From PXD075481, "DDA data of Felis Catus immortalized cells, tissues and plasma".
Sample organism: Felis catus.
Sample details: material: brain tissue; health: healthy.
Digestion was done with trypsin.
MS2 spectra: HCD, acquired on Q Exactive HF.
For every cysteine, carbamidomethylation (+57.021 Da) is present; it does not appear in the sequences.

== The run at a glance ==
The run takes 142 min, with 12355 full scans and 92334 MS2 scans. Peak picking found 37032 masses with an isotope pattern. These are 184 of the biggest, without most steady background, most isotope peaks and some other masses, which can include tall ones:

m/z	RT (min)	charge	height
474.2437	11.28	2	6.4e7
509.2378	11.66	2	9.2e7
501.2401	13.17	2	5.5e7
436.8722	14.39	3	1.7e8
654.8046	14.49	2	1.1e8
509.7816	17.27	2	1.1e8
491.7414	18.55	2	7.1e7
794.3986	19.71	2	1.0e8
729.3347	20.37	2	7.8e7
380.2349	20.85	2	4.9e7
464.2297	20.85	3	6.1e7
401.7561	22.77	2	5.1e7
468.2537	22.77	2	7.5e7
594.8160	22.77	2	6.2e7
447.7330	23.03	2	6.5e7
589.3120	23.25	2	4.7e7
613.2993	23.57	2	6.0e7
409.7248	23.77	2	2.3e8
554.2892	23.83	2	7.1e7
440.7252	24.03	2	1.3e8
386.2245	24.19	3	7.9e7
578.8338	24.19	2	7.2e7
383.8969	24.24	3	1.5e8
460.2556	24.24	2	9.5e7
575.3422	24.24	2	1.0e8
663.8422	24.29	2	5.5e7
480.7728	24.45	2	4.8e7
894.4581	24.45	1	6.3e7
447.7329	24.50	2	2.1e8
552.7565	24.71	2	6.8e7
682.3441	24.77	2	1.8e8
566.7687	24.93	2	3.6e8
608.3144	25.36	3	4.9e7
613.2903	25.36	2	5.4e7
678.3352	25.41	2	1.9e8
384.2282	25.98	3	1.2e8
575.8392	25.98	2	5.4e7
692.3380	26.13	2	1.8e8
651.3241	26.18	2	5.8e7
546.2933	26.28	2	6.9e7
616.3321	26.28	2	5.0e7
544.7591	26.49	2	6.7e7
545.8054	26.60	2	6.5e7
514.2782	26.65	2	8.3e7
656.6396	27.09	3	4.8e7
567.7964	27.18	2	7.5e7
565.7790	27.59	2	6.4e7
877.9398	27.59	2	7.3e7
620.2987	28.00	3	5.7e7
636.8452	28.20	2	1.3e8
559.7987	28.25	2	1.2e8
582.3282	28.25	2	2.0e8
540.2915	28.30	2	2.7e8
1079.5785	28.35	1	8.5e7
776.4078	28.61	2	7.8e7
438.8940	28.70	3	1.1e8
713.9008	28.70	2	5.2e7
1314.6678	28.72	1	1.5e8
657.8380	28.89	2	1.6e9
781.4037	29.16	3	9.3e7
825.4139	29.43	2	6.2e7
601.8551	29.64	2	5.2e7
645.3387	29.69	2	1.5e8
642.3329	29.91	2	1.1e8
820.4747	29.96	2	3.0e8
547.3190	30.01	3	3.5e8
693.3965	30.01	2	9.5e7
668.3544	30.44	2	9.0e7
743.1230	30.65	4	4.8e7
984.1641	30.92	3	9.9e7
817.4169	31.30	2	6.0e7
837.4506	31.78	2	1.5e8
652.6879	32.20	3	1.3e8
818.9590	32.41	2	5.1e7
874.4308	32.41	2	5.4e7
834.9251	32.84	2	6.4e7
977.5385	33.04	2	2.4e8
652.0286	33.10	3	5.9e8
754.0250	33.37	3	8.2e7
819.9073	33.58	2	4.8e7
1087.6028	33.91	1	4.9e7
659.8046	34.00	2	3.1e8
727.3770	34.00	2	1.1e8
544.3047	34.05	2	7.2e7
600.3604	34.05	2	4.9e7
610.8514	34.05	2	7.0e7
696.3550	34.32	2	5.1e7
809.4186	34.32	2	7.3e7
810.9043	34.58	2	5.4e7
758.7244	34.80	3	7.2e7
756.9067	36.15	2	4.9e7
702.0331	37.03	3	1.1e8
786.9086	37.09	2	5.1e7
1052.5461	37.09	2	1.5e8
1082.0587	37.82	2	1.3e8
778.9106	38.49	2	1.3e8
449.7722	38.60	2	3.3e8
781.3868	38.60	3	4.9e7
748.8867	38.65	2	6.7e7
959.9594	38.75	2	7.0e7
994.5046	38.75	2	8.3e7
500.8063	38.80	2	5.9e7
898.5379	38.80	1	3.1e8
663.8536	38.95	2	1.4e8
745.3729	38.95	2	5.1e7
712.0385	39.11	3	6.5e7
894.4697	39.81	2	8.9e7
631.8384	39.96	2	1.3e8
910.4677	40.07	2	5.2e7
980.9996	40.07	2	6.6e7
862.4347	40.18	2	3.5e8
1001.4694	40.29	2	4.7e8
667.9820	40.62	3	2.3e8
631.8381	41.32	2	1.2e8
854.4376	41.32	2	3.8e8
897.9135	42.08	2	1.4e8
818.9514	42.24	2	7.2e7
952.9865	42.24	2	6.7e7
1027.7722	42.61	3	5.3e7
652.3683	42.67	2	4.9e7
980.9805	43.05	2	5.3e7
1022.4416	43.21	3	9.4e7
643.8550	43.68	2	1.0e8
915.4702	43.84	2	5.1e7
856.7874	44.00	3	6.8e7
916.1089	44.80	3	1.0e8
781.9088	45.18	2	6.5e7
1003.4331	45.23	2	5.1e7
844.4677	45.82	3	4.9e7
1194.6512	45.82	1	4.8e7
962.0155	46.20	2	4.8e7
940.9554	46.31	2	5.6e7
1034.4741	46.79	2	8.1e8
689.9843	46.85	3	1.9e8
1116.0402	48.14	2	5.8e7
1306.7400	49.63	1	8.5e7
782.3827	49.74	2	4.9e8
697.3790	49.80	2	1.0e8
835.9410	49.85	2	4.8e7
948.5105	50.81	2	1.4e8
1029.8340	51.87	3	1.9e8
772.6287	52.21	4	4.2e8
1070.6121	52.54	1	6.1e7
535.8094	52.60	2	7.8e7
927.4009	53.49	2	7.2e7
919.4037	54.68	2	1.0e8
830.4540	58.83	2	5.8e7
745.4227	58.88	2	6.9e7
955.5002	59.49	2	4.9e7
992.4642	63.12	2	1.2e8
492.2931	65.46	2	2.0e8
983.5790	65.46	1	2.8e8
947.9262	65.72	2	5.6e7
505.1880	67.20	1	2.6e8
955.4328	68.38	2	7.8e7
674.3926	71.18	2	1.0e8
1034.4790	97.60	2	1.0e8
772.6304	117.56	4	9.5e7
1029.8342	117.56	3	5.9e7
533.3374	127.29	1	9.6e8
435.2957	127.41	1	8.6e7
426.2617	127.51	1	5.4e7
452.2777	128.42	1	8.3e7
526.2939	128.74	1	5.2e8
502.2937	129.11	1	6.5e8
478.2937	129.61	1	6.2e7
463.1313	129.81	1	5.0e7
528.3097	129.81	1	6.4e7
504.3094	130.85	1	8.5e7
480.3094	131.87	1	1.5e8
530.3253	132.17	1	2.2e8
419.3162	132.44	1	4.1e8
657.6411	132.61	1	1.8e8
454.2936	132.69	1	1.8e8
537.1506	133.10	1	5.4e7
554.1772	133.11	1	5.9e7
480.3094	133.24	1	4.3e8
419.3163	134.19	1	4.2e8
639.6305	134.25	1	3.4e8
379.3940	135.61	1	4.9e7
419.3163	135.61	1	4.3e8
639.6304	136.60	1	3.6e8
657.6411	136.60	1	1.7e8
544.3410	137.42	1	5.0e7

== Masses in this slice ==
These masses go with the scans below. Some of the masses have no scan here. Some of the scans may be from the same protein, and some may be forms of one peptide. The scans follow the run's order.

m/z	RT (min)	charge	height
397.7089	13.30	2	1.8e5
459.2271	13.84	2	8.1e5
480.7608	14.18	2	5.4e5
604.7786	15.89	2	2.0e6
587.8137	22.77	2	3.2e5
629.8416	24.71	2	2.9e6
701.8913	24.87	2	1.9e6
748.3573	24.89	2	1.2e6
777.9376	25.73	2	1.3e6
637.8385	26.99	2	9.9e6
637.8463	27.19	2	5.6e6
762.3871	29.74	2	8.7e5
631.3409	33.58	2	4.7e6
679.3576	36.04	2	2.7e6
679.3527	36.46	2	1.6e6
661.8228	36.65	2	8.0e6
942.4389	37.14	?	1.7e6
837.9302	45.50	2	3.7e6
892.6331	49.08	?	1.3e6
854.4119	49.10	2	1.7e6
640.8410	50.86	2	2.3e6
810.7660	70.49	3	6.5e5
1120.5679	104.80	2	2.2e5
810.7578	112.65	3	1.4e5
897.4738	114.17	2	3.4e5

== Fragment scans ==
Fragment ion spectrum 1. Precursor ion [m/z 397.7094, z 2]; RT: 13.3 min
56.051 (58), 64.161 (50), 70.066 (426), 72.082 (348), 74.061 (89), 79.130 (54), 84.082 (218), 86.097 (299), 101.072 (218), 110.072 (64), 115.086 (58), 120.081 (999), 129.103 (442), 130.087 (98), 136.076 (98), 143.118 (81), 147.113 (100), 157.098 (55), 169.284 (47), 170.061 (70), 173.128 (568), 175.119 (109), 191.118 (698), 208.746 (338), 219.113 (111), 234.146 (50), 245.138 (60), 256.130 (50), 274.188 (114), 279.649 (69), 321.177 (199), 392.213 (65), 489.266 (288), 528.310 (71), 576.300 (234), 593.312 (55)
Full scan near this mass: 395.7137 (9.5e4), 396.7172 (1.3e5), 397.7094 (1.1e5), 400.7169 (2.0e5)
Assigned peaks: 147.11 = y1 | 234.15 = y2 | 321.18 = y3 | 392.21 = y4 | 489.27 = y5 | 245.14 = y5^2 | 576.30 = y6 | 219.11 = b2 | 129.10 = y1-H2O | 130.09 = y1-NH3 | 279.65 = y6-H2O^2 | 191.12 = a2 | 256.13 = internal SPA | 70.07 = Imm-P | 84.08 = Imm-K-NH3 | 120.08 = Imm-F
Candidate sequences:
* AFSPASSK | confident

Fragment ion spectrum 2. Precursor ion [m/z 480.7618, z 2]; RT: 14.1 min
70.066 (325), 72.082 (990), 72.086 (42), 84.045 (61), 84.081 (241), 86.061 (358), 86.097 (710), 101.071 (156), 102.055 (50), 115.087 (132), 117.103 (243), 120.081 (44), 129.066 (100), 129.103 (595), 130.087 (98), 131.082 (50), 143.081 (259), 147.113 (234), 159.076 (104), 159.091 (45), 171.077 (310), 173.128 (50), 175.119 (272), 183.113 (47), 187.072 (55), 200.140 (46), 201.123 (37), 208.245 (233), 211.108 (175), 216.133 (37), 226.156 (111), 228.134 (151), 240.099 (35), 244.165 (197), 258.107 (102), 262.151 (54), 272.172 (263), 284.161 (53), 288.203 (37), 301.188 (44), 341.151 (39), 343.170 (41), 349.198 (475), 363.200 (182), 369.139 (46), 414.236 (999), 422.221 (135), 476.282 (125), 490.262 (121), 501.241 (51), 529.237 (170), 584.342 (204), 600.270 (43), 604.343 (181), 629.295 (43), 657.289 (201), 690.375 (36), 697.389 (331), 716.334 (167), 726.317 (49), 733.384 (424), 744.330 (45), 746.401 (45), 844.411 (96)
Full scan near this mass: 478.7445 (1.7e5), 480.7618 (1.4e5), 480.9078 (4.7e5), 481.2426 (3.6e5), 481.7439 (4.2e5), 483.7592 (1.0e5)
Assigned peaks: 175.12 = y1 | 262.15 = y2 | 363.20 = y3 | 476.28 = y4 | 604.34 = y5 | 733.38 = y6 | 228.13 = b2 | 844.41 = y7-NH3 | 422.22 = y7-H2O^2 | 211.11 = b2-NH3 | 200.14 = a2 | 72.08 = Imm-V | 84.05 = Imm-E-H2O | 86.10 = Imm-L/I | 101.07 = Imm-Q | 102.06 = Imm-E
Candidate sequences:
* VQEQLTSR | confident

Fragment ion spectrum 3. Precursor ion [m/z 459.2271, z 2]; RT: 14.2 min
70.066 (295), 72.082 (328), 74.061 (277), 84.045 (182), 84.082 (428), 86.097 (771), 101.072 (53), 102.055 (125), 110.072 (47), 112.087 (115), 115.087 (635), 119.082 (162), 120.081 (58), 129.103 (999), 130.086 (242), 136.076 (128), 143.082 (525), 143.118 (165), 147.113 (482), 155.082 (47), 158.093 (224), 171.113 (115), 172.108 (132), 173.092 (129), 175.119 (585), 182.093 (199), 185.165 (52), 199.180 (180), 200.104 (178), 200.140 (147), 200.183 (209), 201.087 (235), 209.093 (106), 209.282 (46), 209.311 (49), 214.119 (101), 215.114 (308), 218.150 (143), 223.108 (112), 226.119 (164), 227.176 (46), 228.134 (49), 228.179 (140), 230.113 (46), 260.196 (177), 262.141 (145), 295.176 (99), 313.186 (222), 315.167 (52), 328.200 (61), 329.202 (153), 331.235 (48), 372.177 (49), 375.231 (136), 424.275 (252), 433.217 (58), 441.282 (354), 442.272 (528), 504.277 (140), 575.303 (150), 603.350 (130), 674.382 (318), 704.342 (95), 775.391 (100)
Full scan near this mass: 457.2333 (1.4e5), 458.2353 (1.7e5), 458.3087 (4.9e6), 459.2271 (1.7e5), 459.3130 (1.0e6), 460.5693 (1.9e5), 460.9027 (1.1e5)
Assigned peaks: 147.11 = y1 | 262.14 = y2 | 375.23 = y3 | 575.30 = y5 | 704.34 = y6 | 775.39 = y7 | 143.08 = b2 | 214.12 = b3 | 129.10 = y1-H2O | 130.09 = y1-NH3 | 115.09 = a2 | 84.05 = Imm-E-H2O | 84.08 = Imm-K-NH3 | 86.10 = Imm-L/I | 102.06 = Imm-E
Candidate sequences:
* AAAEAELDK | confident

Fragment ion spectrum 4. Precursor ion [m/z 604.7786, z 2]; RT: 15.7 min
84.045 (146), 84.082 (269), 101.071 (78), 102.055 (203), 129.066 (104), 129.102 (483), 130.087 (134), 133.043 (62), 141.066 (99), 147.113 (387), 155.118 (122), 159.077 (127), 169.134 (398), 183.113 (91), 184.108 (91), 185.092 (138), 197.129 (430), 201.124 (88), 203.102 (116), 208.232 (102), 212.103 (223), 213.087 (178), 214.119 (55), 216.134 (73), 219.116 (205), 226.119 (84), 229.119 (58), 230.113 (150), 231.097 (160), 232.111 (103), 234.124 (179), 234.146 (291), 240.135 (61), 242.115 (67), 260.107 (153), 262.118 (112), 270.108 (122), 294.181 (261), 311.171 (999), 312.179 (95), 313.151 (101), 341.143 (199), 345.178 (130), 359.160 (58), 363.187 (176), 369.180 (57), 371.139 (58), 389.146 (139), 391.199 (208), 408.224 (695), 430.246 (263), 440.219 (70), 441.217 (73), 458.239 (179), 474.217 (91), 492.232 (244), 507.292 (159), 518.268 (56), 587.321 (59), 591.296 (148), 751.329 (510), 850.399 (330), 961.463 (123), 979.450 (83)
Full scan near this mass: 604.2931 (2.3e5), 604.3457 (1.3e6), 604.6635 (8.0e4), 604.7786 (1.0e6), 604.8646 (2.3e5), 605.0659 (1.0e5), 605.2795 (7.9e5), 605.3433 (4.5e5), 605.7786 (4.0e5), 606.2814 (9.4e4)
Assigned peaks: 147.11 = y1 | 234.15 = y2 | 363.19 = y3 | 492.23 = y4 | 591.30 = y5 | 751.33 = y6 | 850.40 = y7 | 979.45 = y8 | 129.07 = b2 | 230.11 = b3 | 359.16 = b4 | 129.10 = y1-H2O | 130.09 = y1-NH3 | 216.13 = y2-H2O | 345.18 = y3-H2O | 474.22 = y4-H2O | 212.10 = b3-H2O | 341.14 = b4-H2O | 440.22 = b5-H2O | 101.07 = a2 | 371.14 = internal EVC-H2O | 389.15 = internal EVC | 84.05 = Imm-E-H2O | 84.08 = Imm-K-NH3 | 102.06 = Imm-E | 133.04 = Imm-C(cam)
Candidate sequences:
* AGTEVCVEESK | confident

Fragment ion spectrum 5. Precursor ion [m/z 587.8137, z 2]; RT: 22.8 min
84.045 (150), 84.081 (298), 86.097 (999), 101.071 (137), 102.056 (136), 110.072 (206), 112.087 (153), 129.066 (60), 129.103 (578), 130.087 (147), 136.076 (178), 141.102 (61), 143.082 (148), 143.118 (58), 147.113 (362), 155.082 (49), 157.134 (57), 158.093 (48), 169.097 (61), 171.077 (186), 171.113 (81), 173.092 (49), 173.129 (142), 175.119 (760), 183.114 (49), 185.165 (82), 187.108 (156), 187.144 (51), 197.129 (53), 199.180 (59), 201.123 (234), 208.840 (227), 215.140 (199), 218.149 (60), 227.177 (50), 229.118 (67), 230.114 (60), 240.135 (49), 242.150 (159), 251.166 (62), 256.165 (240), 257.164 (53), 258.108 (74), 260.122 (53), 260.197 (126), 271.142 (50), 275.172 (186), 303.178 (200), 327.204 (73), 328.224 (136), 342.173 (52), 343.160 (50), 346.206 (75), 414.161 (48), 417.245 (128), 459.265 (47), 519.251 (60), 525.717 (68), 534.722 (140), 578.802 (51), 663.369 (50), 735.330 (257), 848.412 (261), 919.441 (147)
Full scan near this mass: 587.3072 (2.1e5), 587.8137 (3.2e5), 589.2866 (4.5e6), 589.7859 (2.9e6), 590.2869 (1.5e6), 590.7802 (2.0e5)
Assigned peaks: 175.12 = y1 | 303.18 = y2 | 519.25 = y4 | 735.33 = y6 | 848.41 = y7 | 919.44 = y8 | 143.08 = b2 | 256.17 = b3 | 327.20 = b4 | 158.09 = y1-NH3 | 578.80 = precursor-H2O^2 | 84.05 = Imm-E-H2O | 86.10 = Imm-L/I | 101.07 = Imm-Q | 102.06 = Imm-E | 112.09 = Imm-R-NH3
Candidate sequences:
* AALALSESEQR | confident

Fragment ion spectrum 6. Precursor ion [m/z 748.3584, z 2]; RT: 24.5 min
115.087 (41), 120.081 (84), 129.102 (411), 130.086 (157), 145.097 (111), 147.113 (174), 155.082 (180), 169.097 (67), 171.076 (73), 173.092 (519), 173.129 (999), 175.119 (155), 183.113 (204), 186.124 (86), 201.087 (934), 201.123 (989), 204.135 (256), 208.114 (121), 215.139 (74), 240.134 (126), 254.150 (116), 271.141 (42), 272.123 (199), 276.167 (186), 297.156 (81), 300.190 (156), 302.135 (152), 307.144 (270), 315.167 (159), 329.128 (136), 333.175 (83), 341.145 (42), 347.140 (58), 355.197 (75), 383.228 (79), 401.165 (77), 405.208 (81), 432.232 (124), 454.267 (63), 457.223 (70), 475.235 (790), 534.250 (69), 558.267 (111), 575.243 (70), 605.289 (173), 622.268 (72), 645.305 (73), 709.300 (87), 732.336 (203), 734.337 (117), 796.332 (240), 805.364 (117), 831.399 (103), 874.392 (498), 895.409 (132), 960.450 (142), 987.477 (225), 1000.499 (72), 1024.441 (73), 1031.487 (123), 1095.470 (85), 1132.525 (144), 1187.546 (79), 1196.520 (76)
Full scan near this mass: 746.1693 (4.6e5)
Assigned peaks: 147.11 = y1 | 307.14 = y2 | 475.24 = y4 | 622.27 = y5 | 709.30 = y6 | 796.33 = y7 | 895.41 = y8 | 1024.44 = y9 | 1095.47 = y10 | 1196.52 = y11 | 201.12 = b2 | 300.19 = b3 | 129.10 = y1-H2O | 130.09 = y1-NH3 | 457.22 = y4-H2O | 558.27 = y5-CH4SO | 645.31 = y6-CH4SO | 732.34 = y7-CH4SO | 831.40 = y8-CH4SO | 960.45 = y9-CH4SO | 1031.49 = y10-CH4SO | 1132.53 = y11-CH4SO | 183.11 = b2-H2O | 383.23 = b4-H2O | 454.27 = b5-H2O | 173.13 = a2 | 302.14 = internal TAE | 329.13 = internal PAC
Candidate sequences:
* SIVTAEVSSM[Oxidation]PACK | confident

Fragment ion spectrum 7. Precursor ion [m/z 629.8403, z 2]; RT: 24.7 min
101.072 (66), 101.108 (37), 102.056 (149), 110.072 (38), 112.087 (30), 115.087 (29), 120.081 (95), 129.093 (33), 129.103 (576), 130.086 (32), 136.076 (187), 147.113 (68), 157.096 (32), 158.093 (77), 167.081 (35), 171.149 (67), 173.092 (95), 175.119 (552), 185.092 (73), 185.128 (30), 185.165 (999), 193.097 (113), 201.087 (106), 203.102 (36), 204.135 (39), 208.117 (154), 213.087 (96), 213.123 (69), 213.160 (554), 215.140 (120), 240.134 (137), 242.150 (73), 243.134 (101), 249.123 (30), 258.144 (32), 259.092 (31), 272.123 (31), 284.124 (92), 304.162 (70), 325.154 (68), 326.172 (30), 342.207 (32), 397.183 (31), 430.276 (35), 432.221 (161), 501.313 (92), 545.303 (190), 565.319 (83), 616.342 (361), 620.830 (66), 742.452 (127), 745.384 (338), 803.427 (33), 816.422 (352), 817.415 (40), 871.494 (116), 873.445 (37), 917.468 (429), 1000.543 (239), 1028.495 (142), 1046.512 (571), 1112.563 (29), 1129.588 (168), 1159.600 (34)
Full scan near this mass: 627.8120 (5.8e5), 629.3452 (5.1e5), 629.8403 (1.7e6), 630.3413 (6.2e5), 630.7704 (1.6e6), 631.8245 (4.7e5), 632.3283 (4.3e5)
Assigned peaks: 175.12 = y1 | 304.16 = y2 | 432.22 = y3 | 545.30 = y4 | 616.34 = y5 | 745.38 = y6 | 816.42 = y7 | 917.47 = y8 | 1046.51 = y9 | 1159.60 = y10 | 213.16 = b2 | 158.09 = y1-NH3 | 1028.50 = y9-H2O | 185.17 = a2 | 620.83 = precursor-H2O^2 | 173.09 = internal TA | 185.13 = internal AI | 201.09 = internal AE | 215.14 = internal LE-CO | 242.15 = internal IQ | 243.13 = internal LE | 272.12 = internal AEA | 101.07 = Imm-Q | 102.06 = Imm-E | 112.09 = Imm-R-NH3
Candidate sequences:
* VLETAEAIQER | confident
Likely also present: KEEELQAALAR, charge 2, m/z 629.34; its peaks: 258.14 = b2 | 430.28 = y4 | 501.31 = y5 | 1000.54 = y9 | 1129.59 = y10

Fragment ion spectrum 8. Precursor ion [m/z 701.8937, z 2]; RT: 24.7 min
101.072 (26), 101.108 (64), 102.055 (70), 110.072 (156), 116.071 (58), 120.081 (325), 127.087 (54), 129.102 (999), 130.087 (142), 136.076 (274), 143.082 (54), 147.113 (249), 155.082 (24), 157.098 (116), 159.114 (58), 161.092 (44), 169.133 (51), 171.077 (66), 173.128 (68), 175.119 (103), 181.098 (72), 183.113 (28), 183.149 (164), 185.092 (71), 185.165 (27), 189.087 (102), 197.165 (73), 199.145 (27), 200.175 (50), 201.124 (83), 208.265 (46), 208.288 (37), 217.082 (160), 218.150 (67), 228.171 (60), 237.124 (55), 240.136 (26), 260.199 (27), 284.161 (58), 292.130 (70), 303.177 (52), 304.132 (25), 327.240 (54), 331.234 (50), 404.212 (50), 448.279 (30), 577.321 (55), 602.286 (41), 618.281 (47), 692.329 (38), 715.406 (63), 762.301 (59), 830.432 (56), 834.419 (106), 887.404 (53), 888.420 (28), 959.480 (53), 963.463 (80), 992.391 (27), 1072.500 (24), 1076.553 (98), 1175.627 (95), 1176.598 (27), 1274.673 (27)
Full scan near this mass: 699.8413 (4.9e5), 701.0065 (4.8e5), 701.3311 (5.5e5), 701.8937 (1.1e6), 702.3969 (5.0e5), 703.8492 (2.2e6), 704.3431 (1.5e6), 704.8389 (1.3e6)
Assigned peaks: 147.11 = y1 | 260.20 = y2 | 448.28 = y4 | 577.32 = y5 | 834.42 = y8 | 963.46 = y9 | 1076.55 = y10 | 1175.63 = y11 | 1274.67 = y12 | 228.17 = b2 | 327.24 = b3 | 129.10 = y1-H2O | 130.09 = y1-NH3 | 101.11 = a1 | 200.18 = a2 | 102.06 = Imm-E
Candidate sequences:
* KVVLEAADESTLK | confident

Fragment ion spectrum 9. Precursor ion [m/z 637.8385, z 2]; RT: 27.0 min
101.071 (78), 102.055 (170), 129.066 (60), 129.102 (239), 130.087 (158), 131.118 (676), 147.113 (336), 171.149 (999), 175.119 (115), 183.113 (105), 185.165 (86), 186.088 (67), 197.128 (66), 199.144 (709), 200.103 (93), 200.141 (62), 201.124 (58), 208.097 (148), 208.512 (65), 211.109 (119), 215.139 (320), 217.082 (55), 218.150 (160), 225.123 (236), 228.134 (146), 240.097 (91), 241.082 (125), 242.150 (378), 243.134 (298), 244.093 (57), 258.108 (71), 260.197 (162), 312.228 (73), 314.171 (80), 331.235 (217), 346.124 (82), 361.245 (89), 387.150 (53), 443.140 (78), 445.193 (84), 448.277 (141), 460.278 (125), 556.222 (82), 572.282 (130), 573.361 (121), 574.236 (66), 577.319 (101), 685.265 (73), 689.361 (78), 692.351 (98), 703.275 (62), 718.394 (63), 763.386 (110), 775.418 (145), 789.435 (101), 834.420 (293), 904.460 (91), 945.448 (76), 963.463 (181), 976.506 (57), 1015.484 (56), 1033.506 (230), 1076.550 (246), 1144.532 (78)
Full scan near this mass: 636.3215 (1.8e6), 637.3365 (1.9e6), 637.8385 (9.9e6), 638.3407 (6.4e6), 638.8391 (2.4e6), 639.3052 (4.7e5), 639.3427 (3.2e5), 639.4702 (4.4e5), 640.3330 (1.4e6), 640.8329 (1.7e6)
Compared with scan 8, the neutral mass is about 128.11 Da lighter. Recurring here: that scan's y1, y2, y4, y5, y8, y9 and y10.
Assigned peaks: 147.11 = y1 | 260.20 = y2 | 361.25 = y3 | 448.28 = y4 | 577.32 = y5 | 692.35 = y6 | 763.39 = y7 | 834.42 = y8 | 963.46 = y9 | 1076.55 = y10 | 199.14 = b2 | 312.23 = b3 | 129.10 = y1-H2O | 130.09 = y1-NH3 | 945.45 = y9-H2O | 171.15 = a2 | 258.11 = internal AAD | 314.17 = internal LEA | 387.15 = internal EAAD | 102.06 = Imm-E
Candidate sequences:
* VVLEAADESTLK | confident
Likely also present: LQEESDLELAK, charge 2, m/z 637.83; its peaks: 218.15 = y2 | 242.15 = b2 | 331.24 = y3 | 460.28 = y4 | 573.36 = y5 | 775.42 = y7 | 904.46 = y8 | 1033.51 = y9

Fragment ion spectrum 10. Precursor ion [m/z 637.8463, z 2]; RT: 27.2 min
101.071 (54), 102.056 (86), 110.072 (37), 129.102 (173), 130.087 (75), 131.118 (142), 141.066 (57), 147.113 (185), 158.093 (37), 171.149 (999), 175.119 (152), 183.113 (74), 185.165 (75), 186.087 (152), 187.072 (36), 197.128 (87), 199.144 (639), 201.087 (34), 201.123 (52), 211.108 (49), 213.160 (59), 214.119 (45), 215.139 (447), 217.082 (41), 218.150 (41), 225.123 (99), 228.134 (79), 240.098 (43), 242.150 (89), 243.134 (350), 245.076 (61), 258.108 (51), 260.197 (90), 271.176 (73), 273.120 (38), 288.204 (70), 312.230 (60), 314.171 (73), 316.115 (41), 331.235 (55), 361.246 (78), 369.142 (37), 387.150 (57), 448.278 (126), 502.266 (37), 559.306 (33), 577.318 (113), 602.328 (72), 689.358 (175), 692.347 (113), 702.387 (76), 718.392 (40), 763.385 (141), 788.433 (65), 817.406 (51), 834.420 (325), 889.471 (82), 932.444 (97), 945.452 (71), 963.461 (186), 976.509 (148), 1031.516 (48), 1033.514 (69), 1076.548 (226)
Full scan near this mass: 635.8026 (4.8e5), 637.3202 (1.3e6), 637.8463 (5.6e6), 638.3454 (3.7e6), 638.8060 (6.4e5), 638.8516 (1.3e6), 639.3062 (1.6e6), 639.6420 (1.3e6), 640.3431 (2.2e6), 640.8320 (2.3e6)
The same precursor as scan 9 and at about the same time. Shared peaks include scan 9's y3, y4, y5, y6, y7, y8, y9 and y10.
Assigned peaks: 147.11 = y1 | 260.20 = y2 | 361.25 = y3 | 448.28 = y4 | 577.32 = y5 | 692.35 = y6 | 763.39 = y7 | 834.42 = y8 | 963.46 = y9 | 1076.55 = y10 | 199.14 = b2 | 312.23 = b3 | 129.10 = y1-H2O | 130.09 = y1-NH3 | 559.31 = y5-H2O | 945.45 = y9-H2O | 171.15 = a2 | 185.17 = internal VL-CO | 187.07 = internal AD | 197.13 = internal TL-H2O | 201.09 = internal EA | 213.16 = internal VL | 215.14 = internal TL | 217.08 = internal ES | 225.12 = internal LE-H2O | 243.13 = internal LE | 245.08 = internal DE | 258.11 = internal AAD | 314.17 = internal LEA | 316.12 = internal ADE | 387.15 = internal EAAD | 102.06 = Imm-E
Candidate sequences:
* VVLEAADESTLK | confident

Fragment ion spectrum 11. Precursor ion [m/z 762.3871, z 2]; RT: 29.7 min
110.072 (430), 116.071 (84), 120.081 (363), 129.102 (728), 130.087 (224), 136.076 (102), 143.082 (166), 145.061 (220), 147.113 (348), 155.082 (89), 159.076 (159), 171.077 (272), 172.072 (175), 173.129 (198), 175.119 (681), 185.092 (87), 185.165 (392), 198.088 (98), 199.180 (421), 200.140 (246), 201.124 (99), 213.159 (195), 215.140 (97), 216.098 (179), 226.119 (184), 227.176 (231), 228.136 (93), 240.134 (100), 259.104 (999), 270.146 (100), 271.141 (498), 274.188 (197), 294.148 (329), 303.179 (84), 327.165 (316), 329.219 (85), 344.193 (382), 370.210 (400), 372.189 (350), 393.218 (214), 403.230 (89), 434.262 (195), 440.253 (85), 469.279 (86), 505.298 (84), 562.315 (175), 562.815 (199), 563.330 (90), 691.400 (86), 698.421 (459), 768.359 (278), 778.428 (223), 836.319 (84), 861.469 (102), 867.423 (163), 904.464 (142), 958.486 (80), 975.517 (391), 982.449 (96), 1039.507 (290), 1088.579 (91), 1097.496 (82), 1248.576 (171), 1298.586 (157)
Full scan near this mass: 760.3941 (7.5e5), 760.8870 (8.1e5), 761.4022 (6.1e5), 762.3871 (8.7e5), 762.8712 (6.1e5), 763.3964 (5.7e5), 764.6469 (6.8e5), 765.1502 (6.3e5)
Assigned peaks: 147.11 = y1 | 434.26 = y4 | 505.30 = y5 | 691.40 = y7 | 778.43 = y8 | 1039.51 = y10 | 145.06 = b2 | 259.10 = b3 | 372.19 = b4 | 129.10 = y1-H2O | 130.09 = y1-NH3 | 329.22 = y3-H2O | 861.47 = y9-CH4SO | 975.52 = y10-CH4SO | 344.19 = a4
Candidate sequences:
* SGNIINM[Oxidation]SSVASSLK | confident
Likely also present: LLTSQDVSYDEVR, charge 2, m/z 762.88; its peaks: 175.12 = y1 | 227.18 = b2 | 274.19 = y2 | 403.23 = y3 | 867.42 = y7 | 982.45 = y8 | 1298.59 = y11

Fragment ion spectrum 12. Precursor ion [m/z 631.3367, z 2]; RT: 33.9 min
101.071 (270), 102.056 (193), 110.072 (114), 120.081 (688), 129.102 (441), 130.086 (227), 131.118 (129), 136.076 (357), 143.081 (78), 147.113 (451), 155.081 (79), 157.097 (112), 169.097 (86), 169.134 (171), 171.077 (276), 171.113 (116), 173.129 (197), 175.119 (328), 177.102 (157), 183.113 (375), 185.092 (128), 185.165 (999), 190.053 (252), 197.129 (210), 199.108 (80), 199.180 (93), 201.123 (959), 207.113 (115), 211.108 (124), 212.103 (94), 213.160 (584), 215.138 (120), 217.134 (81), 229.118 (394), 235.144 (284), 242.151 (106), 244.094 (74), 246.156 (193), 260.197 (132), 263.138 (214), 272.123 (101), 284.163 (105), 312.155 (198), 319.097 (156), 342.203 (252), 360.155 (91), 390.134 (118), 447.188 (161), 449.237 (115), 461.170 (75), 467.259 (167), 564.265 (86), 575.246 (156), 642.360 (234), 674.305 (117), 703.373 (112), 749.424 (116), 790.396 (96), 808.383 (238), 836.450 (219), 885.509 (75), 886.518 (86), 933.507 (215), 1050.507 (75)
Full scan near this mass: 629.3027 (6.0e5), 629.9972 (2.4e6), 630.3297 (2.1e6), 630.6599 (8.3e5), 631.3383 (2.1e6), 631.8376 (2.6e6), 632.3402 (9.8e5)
Assigned peaks: none made
Candidate sequences: no confident match

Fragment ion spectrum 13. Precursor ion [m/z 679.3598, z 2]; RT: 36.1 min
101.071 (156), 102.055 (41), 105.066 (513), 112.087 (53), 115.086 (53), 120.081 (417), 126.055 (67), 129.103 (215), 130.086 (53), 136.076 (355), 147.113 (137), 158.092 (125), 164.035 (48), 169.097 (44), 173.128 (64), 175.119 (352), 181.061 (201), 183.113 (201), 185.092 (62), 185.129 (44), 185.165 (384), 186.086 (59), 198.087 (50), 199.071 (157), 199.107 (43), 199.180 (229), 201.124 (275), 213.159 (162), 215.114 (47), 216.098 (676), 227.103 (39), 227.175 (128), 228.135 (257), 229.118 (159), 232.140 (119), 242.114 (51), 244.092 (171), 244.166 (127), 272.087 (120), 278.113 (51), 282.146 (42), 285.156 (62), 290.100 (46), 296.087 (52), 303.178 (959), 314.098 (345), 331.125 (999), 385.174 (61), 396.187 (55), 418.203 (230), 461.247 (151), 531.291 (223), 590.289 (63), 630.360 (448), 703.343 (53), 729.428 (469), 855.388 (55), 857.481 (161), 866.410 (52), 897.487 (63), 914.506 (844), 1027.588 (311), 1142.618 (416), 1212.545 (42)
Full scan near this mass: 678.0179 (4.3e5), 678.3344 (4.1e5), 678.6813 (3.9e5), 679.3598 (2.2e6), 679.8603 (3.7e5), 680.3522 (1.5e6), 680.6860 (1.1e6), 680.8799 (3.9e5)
Assigned peaks: 175.12 = y1 | 232.14 = y2 | 303.18 = y3 | 418.20 = y4 | 531.29 = y5 | 630.36 = y6 | 729.43 = y7 | 857.48 = y8 | 914.51 = y9 | 1027.59 = y10 | 1142.62 = y11 | 216.10 = b2 | 331.13 = b3 | 158.09 = y1-NH3 | 215.11 = y2-NH3 | 897.49 = y9-NH3 | 198.09 = b2-H2O | 199.07 = b2-NH3 | 314.10 = b3-NH3 | 185.17 = internal VL-CO | 186.09 = internal GQ | 201.12 = internal DL-CO | 213.16 = internal VL | 228.14 = internal QV | 229.12 = internal DL | 244.09 = internal QD | 285.16 = internal GQV | 101.07 = Imm-Q | 112.09 = Imm-R-NH3
Candidate sequences:
* SQDLGQVVLDAGR | confident

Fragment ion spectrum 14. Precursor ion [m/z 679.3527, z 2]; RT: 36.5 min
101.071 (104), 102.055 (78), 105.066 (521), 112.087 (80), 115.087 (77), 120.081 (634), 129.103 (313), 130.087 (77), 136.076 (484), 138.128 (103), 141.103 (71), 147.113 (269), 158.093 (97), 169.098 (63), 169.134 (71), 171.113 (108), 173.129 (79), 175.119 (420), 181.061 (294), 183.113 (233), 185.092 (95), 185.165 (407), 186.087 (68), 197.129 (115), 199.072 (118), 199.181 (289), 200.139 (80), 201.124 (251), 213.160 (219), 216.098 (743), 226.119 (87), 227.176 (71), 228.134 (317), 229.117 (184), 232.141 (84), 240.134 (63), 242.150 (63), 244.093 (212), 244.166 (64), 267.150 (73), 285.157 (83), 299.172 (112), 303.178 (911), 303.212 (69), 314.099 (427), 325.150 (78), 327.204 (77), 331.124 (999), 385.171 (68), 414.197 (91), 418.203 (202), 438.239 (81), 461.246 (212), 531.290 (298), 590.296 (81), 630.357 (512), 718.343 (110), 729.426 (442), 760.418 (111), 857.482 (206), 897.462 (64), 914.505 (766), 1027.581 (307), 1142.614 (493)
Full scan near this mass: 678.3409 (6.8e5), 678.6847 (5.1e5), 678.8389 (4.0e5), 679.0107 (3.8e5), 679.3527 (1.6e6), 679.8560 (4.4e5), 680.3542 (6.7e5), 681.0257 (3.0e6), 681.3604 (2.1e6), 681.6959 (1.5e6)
The same precursor as scan 13 and at about the same time. Recurring here: that scan's y4, y5, y6, y7, y8, y9, y10 and y11.
Assigned peaks: 175.12 = y1 | 232.14 = y2 | 303.18 = y3 | 418.20 = y4 | 531.29 = y5 | 630.36 = y6 | 729.43 = y7 | 857.48 = y8 | 914.51 = y9 | 1027.58 = y10 | 1142.61 = y11 | 216.10 = b2 | 331.12 = b3 | 158.09 = y1-NH3 | 199.07 = b2-NH3 | 314.10 = b3-NH3 | 171.11 = internal LG | 185.17 = internal VL-CO | 186.09 = internal GQ | 200.14 = internal QV-CO | 201.12 = internal DL-CO | 213.16 = internal VL | 228.13 = internal QV | 229.12 = internal DL | 244.09 = internal QD | 285.16 = internal GQV | 299.17 = internal LGQ | 327.20 = internal QVV | 414.20 = internal QDLG | 101.07 = Imm-Q | 112.09 = Imm-R-NH3
Candidate sequences:
* SQDLGQVVLDAGR | confident

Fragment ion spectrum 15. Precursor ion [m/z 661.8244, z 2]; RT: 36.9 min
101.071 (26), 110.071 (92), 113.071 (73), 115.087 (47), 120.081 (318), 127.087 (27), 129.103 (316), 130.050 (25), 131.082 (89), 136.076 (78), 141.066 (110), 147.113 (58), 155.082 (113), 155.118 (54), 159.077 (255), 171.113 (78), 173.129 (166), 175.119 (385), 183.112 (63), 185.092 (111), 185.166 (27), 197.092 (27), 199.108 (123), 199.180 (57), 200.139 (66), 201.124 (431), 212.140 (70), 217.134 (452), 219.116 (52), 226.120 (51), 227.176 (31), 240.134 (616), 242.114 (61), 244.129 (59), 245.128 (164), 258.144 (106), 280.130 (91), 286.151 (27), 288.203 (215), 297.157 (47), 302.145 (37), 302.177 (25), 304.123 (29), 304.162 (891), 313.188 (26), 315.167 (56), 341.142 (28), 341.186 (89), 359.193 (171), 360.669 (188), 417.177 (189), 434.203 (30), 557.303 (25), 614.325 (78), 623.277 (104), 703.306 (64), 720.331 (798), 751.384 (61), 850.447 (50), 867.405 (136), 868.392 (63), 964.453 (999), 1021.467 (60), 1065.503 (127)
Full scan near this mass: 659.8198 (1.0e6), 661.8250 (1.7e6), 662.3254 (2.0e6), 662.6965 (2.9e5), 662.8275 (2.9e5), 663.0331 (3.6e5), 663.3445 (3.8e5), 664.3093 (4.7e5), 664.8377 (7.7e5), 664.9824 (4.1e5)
Assigned peaks: 175.12 = y1 | 304.16 = y2 | 623.28 = y5 | 720.33 = y6 | 360.67 = y6^2 | 867.41 = y7 | 434.20 = y7^2 | 964.45 = y8 | 1065.50 = y9 | 159.08 = b2 | 258.14 = b3 | 359.19 = b4 | 286.15 = y2-H2O | 703.31 = y6-NH3 | 141.07 = b2-H2O | 240.13 = b3-H2O | 341.19 = b4-H2O | 131.08 = a2 | 127.09 = internal PG-CO | 155.08 = internal PG | 171.11 = internal TP-CO | 173.13 = internal TV-CO | 183.11 = internal TV-H2O | 199.11 = internal TP | 201.12 = internal TV | 217.13 = internal PF-CO | 245.13 = internal PF | 417.18 = internal PGFD | 120.08 = Imm-F
Candidate sequences:
* GTVTPFPGFDER | confident

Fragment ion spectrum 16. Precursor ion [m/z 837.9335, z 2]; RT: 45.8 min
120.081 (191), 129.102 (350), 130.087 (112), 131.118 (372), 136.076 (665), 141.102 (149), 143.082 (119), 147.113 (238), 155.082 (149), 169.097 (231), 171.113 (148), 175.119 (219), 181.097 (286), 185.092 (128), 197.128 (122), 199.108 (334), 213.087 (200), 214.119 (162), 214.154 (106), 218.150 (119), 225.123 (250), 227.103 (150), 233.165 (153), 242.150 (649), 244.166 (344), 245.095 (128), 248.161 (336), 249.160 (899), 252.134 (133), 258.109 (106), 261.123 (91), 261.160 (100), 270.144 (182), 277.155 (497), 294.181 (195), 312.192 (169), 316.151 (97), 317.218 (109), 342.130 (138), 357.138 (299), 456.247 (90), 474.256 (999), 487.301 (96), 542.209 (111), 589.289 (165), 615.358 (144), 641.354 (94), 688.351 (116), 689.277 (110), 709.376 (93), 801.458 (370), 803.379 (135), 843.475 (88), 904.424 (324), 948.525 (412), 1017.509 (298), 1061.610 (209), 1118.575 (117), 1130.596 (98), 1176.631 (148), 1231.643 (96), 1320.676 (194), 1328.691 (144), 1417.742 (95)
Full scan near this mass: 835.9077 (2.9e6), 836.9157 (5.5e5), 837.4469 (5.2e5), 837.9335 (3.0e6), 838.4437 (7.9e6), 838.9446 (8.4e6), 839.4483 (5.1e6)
Assigned peaks: 175.12 = y1 | 487.30 = y4 | 615.36 = y5 | 801.46 = y7 | 948.53 = y8 | 1061.61 = y9 | 1176.63 = y10 | 1417.74 = y13 | 709.38 = y13^2 | 143.08 = b2 | 258.11 = b3 | 120.08 = Imm-F
Candidate sequences:
* AADPGSDLFSVQALQR | confident
Likely also present: YIAPTILTDVDPETK, charge 2, m/z 838.44; its peaks: 147.11 = y1 | 248.16 = y2 | 277.16 = b2 | 474.26 = y4 | 688.35 = y6 | 803.38 = y7 | 904.42 = y8 | 1017.51 = y9 | 1130.60 = y10 | 1231.64 = y11 | 1328.69 = y12

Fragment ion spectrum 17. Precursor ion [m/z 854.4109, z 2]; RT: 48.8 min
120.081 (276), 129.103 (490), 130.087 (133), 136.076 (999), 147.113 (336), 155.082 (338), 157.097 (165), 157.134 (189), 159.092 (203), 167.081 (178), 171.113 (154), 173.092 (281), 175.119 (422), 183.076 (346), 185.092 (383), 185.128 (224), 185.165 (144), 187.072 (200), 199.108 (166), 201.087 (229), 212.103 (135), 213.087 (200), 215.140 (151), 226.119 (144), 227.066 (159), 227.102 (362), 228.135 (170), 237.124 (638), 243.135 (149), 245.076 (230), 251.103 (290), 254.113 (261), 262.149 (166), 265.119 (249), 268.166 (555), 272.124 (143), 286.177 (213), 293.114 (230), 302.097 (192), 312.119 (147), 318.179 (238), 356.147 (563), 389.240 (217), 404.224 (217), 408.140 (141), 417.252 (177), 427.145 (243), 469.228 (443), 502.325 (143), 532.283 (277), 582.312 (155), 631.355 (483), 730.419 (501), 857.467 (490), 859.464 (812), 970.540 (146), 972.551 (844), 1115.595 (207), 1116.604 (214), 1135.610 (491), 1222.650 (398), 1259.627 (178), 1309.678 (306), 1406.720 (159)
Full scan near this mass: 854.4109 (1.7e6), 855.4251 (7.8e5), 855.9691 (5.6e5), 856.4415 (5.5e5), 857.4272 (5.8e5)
Assigned peaks: 175.12 = y1 | 262.15 = y2 | 404.22 = y4 | 532.28 = y5 | 631.36 = y6 | 730.42 = y7 | 859.46 = y8 | 972.55 = y9 | 1135.61 = y10 | 1222.65 = y11 | 1309.68 = y12 | 1406.72 = y13 | 187.07 = b2 | 302.10 = b3 | 254.11 = internal PSS-H2O | 272.12 = internal PSS | 136.08 = Imm-Y
Candidate sequences:
* ADDPSSYLEVVQAASR | confident

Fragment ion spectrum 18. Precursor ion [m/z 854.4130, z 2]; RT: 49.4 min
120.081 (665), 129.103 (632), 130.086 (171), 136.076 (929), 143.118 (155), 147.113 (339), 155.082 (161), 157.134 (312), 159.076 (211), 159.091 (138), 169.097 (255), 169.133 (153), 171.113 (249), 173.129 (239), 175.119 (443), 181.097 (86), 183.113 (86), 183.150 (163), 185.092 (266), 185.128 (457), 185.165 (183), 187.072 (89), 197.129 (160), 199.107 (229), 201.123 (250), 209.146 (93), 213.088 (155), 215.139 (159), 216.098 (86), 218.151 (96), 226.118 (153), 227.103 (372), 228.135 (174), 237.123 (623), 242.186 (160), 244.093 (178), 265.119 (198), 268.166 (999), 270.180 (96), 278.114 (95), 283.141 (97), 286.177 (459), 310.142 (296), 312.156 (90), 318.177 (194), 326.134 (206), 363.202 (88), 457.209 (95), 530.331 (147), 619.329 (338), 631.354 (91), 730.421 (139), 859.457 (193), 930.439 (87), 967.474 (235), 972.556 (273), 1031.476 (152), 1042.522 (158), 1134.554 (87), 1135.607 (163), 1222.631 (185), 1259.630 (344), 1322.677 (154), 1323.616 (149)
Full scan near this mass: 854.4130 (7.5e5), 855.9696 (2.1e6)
The same precursor as scan 17. Recurring here: scan 17's b2, y1, y6, y7, y8, y9, y10 and y11.
Assigned peaks: 175.12 = y1 | 631.35 = y6 | 730.42 = y7 | 859.46 = y8 | 972.56 = y9 | 1135.61 = y10 | 1222.63 = y11 | 187.07 = b2 | 159.08 = a2 | 136.08 = Imm-Y
Candidate sequences:
* ADDPSSYLEVVQAASR | confident

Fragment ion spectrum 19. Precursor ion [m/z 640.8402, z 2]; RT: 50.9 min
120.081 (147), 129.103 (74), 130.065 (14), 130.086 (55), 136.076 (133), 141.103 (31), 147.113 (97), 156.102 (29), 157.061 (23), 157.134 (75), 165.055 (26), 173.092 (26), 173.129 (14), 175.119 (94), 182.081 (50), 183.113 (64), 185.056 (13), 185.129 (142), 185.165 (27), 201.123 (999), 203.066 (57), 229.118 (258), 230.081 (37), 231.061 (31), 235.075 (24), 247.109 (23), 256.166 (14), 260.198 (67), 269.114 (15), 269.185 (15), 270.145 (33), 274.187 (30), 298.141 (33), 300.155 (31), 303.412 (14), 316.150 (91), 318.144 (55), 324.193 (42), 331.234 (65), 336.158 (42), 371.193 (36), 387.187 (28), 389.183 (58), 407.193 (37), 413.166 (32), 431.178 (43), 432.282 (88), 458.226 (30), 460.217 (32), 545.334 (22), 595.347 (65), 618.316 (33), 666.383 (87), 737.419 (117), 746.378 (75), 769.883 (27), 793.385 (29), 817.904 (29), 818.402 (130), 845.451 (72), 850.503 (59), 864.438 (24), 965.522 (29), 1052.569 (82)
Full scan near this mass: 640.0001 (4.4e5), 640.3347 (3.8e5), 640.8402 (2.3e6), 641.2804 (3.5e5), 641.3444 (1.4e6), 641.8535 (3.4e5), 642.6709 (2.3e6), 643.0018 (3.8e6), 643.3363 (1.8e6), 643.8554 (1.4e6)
Assigned peaks: 147.11 = y1 | 260.20 = y2 | 331.23 = y3 | 432.28 = y4 | 595.35 = y5 | 666.38 = y6 | 737.42 = y7 | 850.50 = y8 | 965.52 = y9 | 1052.57 = y10 | 229.12 = b2 | 316.15 = b3 | 431.18 = b4 | 129.10 = y1-H2O | 130.09 = y1-NH3 | 298.14 = b3-H2O | 413.17 = b4-H2O | 201.12 = a2 | 157.13 = internal LA-CO | 173.09 = internal TA | 185.06 = internal SD-H2O | 185.13 = internal LA | 203.07 = internal SD | 256.17 = internal LAA | 300.16 = internal DLA | 318.14 = internal AYT-H2O | 336.16 = internal AYT | 371.19 = internal DLAA | 387.19 = internal SDLA | 407.19 = internal AAYT | 136.08 = Imm-Y
Candidate sequences:
* DLSDLAAYTALK | confident

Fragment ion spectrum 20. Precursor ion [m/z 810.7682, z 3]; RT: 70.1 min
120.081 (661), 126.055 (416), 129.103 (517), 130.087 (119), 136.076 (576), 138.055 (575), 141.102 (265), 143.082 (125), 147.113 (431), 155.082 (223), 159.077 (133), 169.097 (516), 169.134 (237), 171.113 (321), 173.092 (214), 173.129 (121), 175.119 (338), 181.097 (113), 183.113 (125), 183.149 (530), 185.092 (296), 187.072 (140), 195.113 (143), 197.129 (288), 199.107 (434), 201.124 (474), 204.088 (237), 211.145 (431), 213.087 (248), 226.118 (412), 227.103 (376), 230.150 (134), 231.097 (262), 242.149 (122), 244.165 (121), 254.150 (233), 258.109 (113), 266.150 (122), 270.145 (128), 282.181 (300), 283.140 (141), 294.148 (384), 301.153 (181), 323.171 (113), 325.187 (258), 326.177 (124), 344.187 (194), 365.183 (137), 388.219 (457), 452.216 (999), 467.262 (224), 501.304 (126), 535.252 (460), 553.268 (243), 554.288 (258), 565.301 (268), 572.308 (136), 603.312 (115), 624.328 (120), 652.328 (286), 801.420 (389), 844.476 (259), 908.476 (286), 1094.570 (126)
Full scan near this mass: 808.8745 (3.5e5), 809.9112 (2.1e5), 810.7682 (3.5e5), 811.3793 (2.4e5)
Assigned peaks: 147.11 = y1 | 294.15 = y2 | 365.18 = y3 | 452.22 = y4 | 565.30 = y5 | 908.48 = y8 | 1094.57 = y10 | 171.11 = b2 | 572.31 = b7 | 129.10 = y1-H2O | 130.09 = y1-NH3 | 230.15 = y2-CH4SO | 388.22 = y4-CH4SO | 501.30 = y5-CH4SO | 844.48 = y8-CH4SO | 254.15 = b3-H2O | 325.19 = b4-H2O | 467.26 = b6-H2O | 554.29 = b7-H2O | 244.17 = a3 | 226.12 = internal PAG | 258.11 = internal AGE | 266.15 = internal PPA | 301.15 = internal GTAA | 323.17 = internal PPAG
Candidate sequences:
* LGTAAASPPAGETVISVTELISAM[Oxidation]K | fairly confident

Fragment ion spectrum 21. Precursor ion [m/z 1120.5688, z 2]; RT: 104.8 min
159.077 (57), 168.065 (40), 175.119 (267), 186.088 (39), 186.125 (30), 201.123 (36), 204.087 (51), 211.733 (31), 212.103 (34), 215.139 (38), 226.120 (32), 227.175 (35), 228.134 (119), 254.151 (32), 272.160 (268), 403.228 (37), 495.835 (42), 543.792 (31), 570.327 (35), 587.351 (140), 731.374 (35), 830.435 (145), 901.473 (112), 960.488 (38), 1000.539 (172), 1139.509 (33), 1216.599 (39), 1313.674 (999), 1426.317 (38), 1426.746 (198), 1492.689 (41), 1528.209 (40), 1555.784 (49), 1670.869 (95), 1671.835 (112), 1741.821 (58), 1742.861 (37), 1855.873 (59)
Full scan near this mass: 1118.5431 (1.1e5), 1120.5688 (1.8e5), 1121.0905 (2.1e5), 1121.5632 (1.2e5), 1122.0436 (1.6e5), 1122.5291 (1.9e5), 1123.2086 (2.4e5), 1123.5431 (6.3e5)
Assigned peaks: 175.12 = y1 | 403.23 = y3 | 587.35 = y5 | 830.44 = y8 | 901.47 = y9 | 1000.54 = y10 | 1216.60 = y12 | 1313.67 = y13 | 1426.75 = y14 | 1555.78 = y15 | 1855.87 = y18 | 159.08 = b2 | 272.16 = b3 | 570.33 = b6 | 254.15 = b3-H2O | 186.09 = internal NA | 227.18 = internal LI | 228.13 = internal IN
Candidate sequences:
* SALINADELPTDVAGGEALLDR | confident

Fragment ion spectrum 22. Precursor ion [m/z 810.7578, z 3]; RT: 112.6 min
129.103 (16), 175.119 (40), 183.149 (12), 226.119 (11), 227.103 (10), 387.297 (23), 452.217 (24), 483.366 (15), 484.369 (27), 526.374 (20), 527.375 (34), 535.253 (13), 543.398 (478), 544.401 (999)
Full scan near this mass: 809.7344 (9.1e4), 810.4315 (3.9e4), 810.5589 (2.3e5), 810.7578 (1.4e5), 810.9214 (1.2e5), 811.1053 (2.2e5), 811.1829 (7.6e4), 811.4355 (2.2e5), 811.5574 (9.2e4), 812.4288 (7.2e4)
Assigned peaks: 452.22 = y4 | 129.10 = y1-H2O
Candidate sequences:
* LGTAAASPPAGETVISVTELISAM[Oxidation]K | tentative

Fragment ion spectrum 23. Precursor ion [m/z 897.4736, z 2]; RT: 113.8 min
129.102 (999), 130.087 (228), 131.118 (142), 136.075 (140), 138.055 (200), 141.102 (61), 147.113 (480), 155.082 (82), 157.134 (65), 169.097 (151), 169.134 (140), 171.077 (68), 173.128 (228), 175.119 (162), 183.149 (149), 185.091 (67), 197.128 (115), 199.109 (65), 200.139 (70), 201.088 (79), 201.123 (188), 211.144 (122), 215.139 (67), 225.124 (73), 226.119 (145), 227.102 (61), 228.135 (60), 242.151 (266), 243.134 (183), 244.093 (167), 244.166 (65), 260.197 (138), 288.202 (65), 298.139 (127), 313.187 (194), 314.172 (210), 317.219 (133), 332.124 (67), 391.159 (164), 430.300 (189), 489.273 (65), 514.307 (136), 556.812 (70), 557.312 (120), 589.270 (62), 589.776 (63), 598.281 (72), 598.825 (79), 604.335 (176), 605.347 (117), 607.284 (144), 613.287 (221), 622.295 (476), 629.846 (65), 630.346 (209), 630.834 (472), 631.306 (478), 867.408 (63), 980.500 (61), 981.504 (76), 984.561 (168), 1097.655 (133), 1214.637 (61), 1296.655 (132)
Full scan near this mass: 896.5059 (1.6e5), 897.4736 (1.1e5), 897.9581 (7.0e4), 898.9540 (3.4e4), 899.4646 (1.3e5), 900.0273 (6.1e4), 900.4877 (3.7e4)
Assigned peaks: 147.11 = y1 | 260.20 = y2 | 430.30 = y4 | 984.56 = y10 | 1097.66 = y11 | 201.12 = b2 | 129.10 = y1-H2O | 130.09 = y1-NH3 | 298.14 = b3-H2O | 173.13 = a2
Candidate sequences:
* SLDSFM[Oxidation]LSPEAAVGLLK | fairly confident

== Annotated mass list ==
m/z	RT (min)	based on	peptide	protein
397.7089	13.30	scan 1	AFSPASSK	LAMA5
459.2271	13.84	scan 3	AAAEAELDK	LAMA5
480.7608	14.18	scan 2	VQEQLTSR	LAMA5
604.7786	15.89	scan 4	AGTEVCVEESK	LETM1
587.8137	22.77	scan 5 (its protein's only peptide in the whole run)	AALALSESEQR	ARHGAP9 (rests on one peptide)
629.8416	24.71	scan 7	VLETAEAIQER	SPTA1
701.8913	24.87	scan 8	KVVLEAADESTLK	PTRHD1
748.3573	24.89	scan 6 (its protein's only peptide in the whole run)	SIVTAEVSSM[Oxidation]PACK	TRAPPC6B (rests on one peptide)
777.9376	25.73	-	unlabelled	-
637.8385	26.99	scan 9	VVLEAADESTLK	PTRHD1
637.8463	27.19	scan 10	VVLEAADESTLK	PTRHD1
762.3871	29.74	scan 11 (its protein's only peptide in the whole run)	SGNIINM[Oxidation]SSVASSLK	BDH2 (rests on one peptide)
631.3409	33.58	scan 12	unlabelled	-
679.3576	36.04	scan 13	SQDLGQVVLDAGR	LAMA5
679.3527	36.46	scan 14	SQDLGQVVLDAGR	LAMA5
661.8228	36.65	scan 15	GTVTPFPGFDER	ANXA5
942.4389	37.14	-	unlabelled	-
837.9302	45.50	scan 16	AADPGSDLFSVQALQR	SPTA1
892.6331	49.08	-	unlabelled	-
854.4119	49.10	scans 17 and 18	ADDPSSYLEVVQAASR	a variant or close relative of CLTC
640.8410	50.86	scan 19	DLSDLAAYTALK	LAMA5
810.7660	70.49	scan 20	LGTAAASPPAGETVISVTELISAM[Oxidation]K	LETM1
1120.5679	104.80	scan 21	SALINADELPTDVAGGEALLDR	SPTA1
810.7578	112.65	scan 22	LGTAAASPPAGETVISVTELISAM[Oxidation]K (uncertain)	LETM1, if the peptide is right
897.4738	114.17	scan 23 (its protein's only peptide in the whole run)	SLDSFM[Oxidation]LSPEAAVGLLK	TNPO3 (rests on one peptide)

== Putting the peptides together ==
- Scans 1, 2, 3, 13, 14 and 19: 5 peptides of Laminin subunit alpha 5 (LAMA5, A0ABI7WF80). These scans cover residues 2333-2341, 2349-2356, 2471-2478, 2666-2678 and 2749-2760 of its 3813 residues.
- Scans 4 and 20: 2 peptides of Mitochondrial proton/calcium exchanger protein (LETM1, A0ABI7YK53). These scans cover residues 592-602 and 634-658 of its 805 residues. Scan 22 may belong here too.
- Scans 7, 16 and 21: 3 peptides of Spectrin alpha, erythrocytic 1 (SPTA1, A0ABI7X200). These scans cover residues 8-18, 381-402 and 1227-1242 of its 2436 residues.
- Scans 8, 9 and 10: 2 peptides of peptidyl-tRNA hydrolase (PTRHD1, A0ABI7WXJ5). These scans cover residues 80-92 of its 140 residues.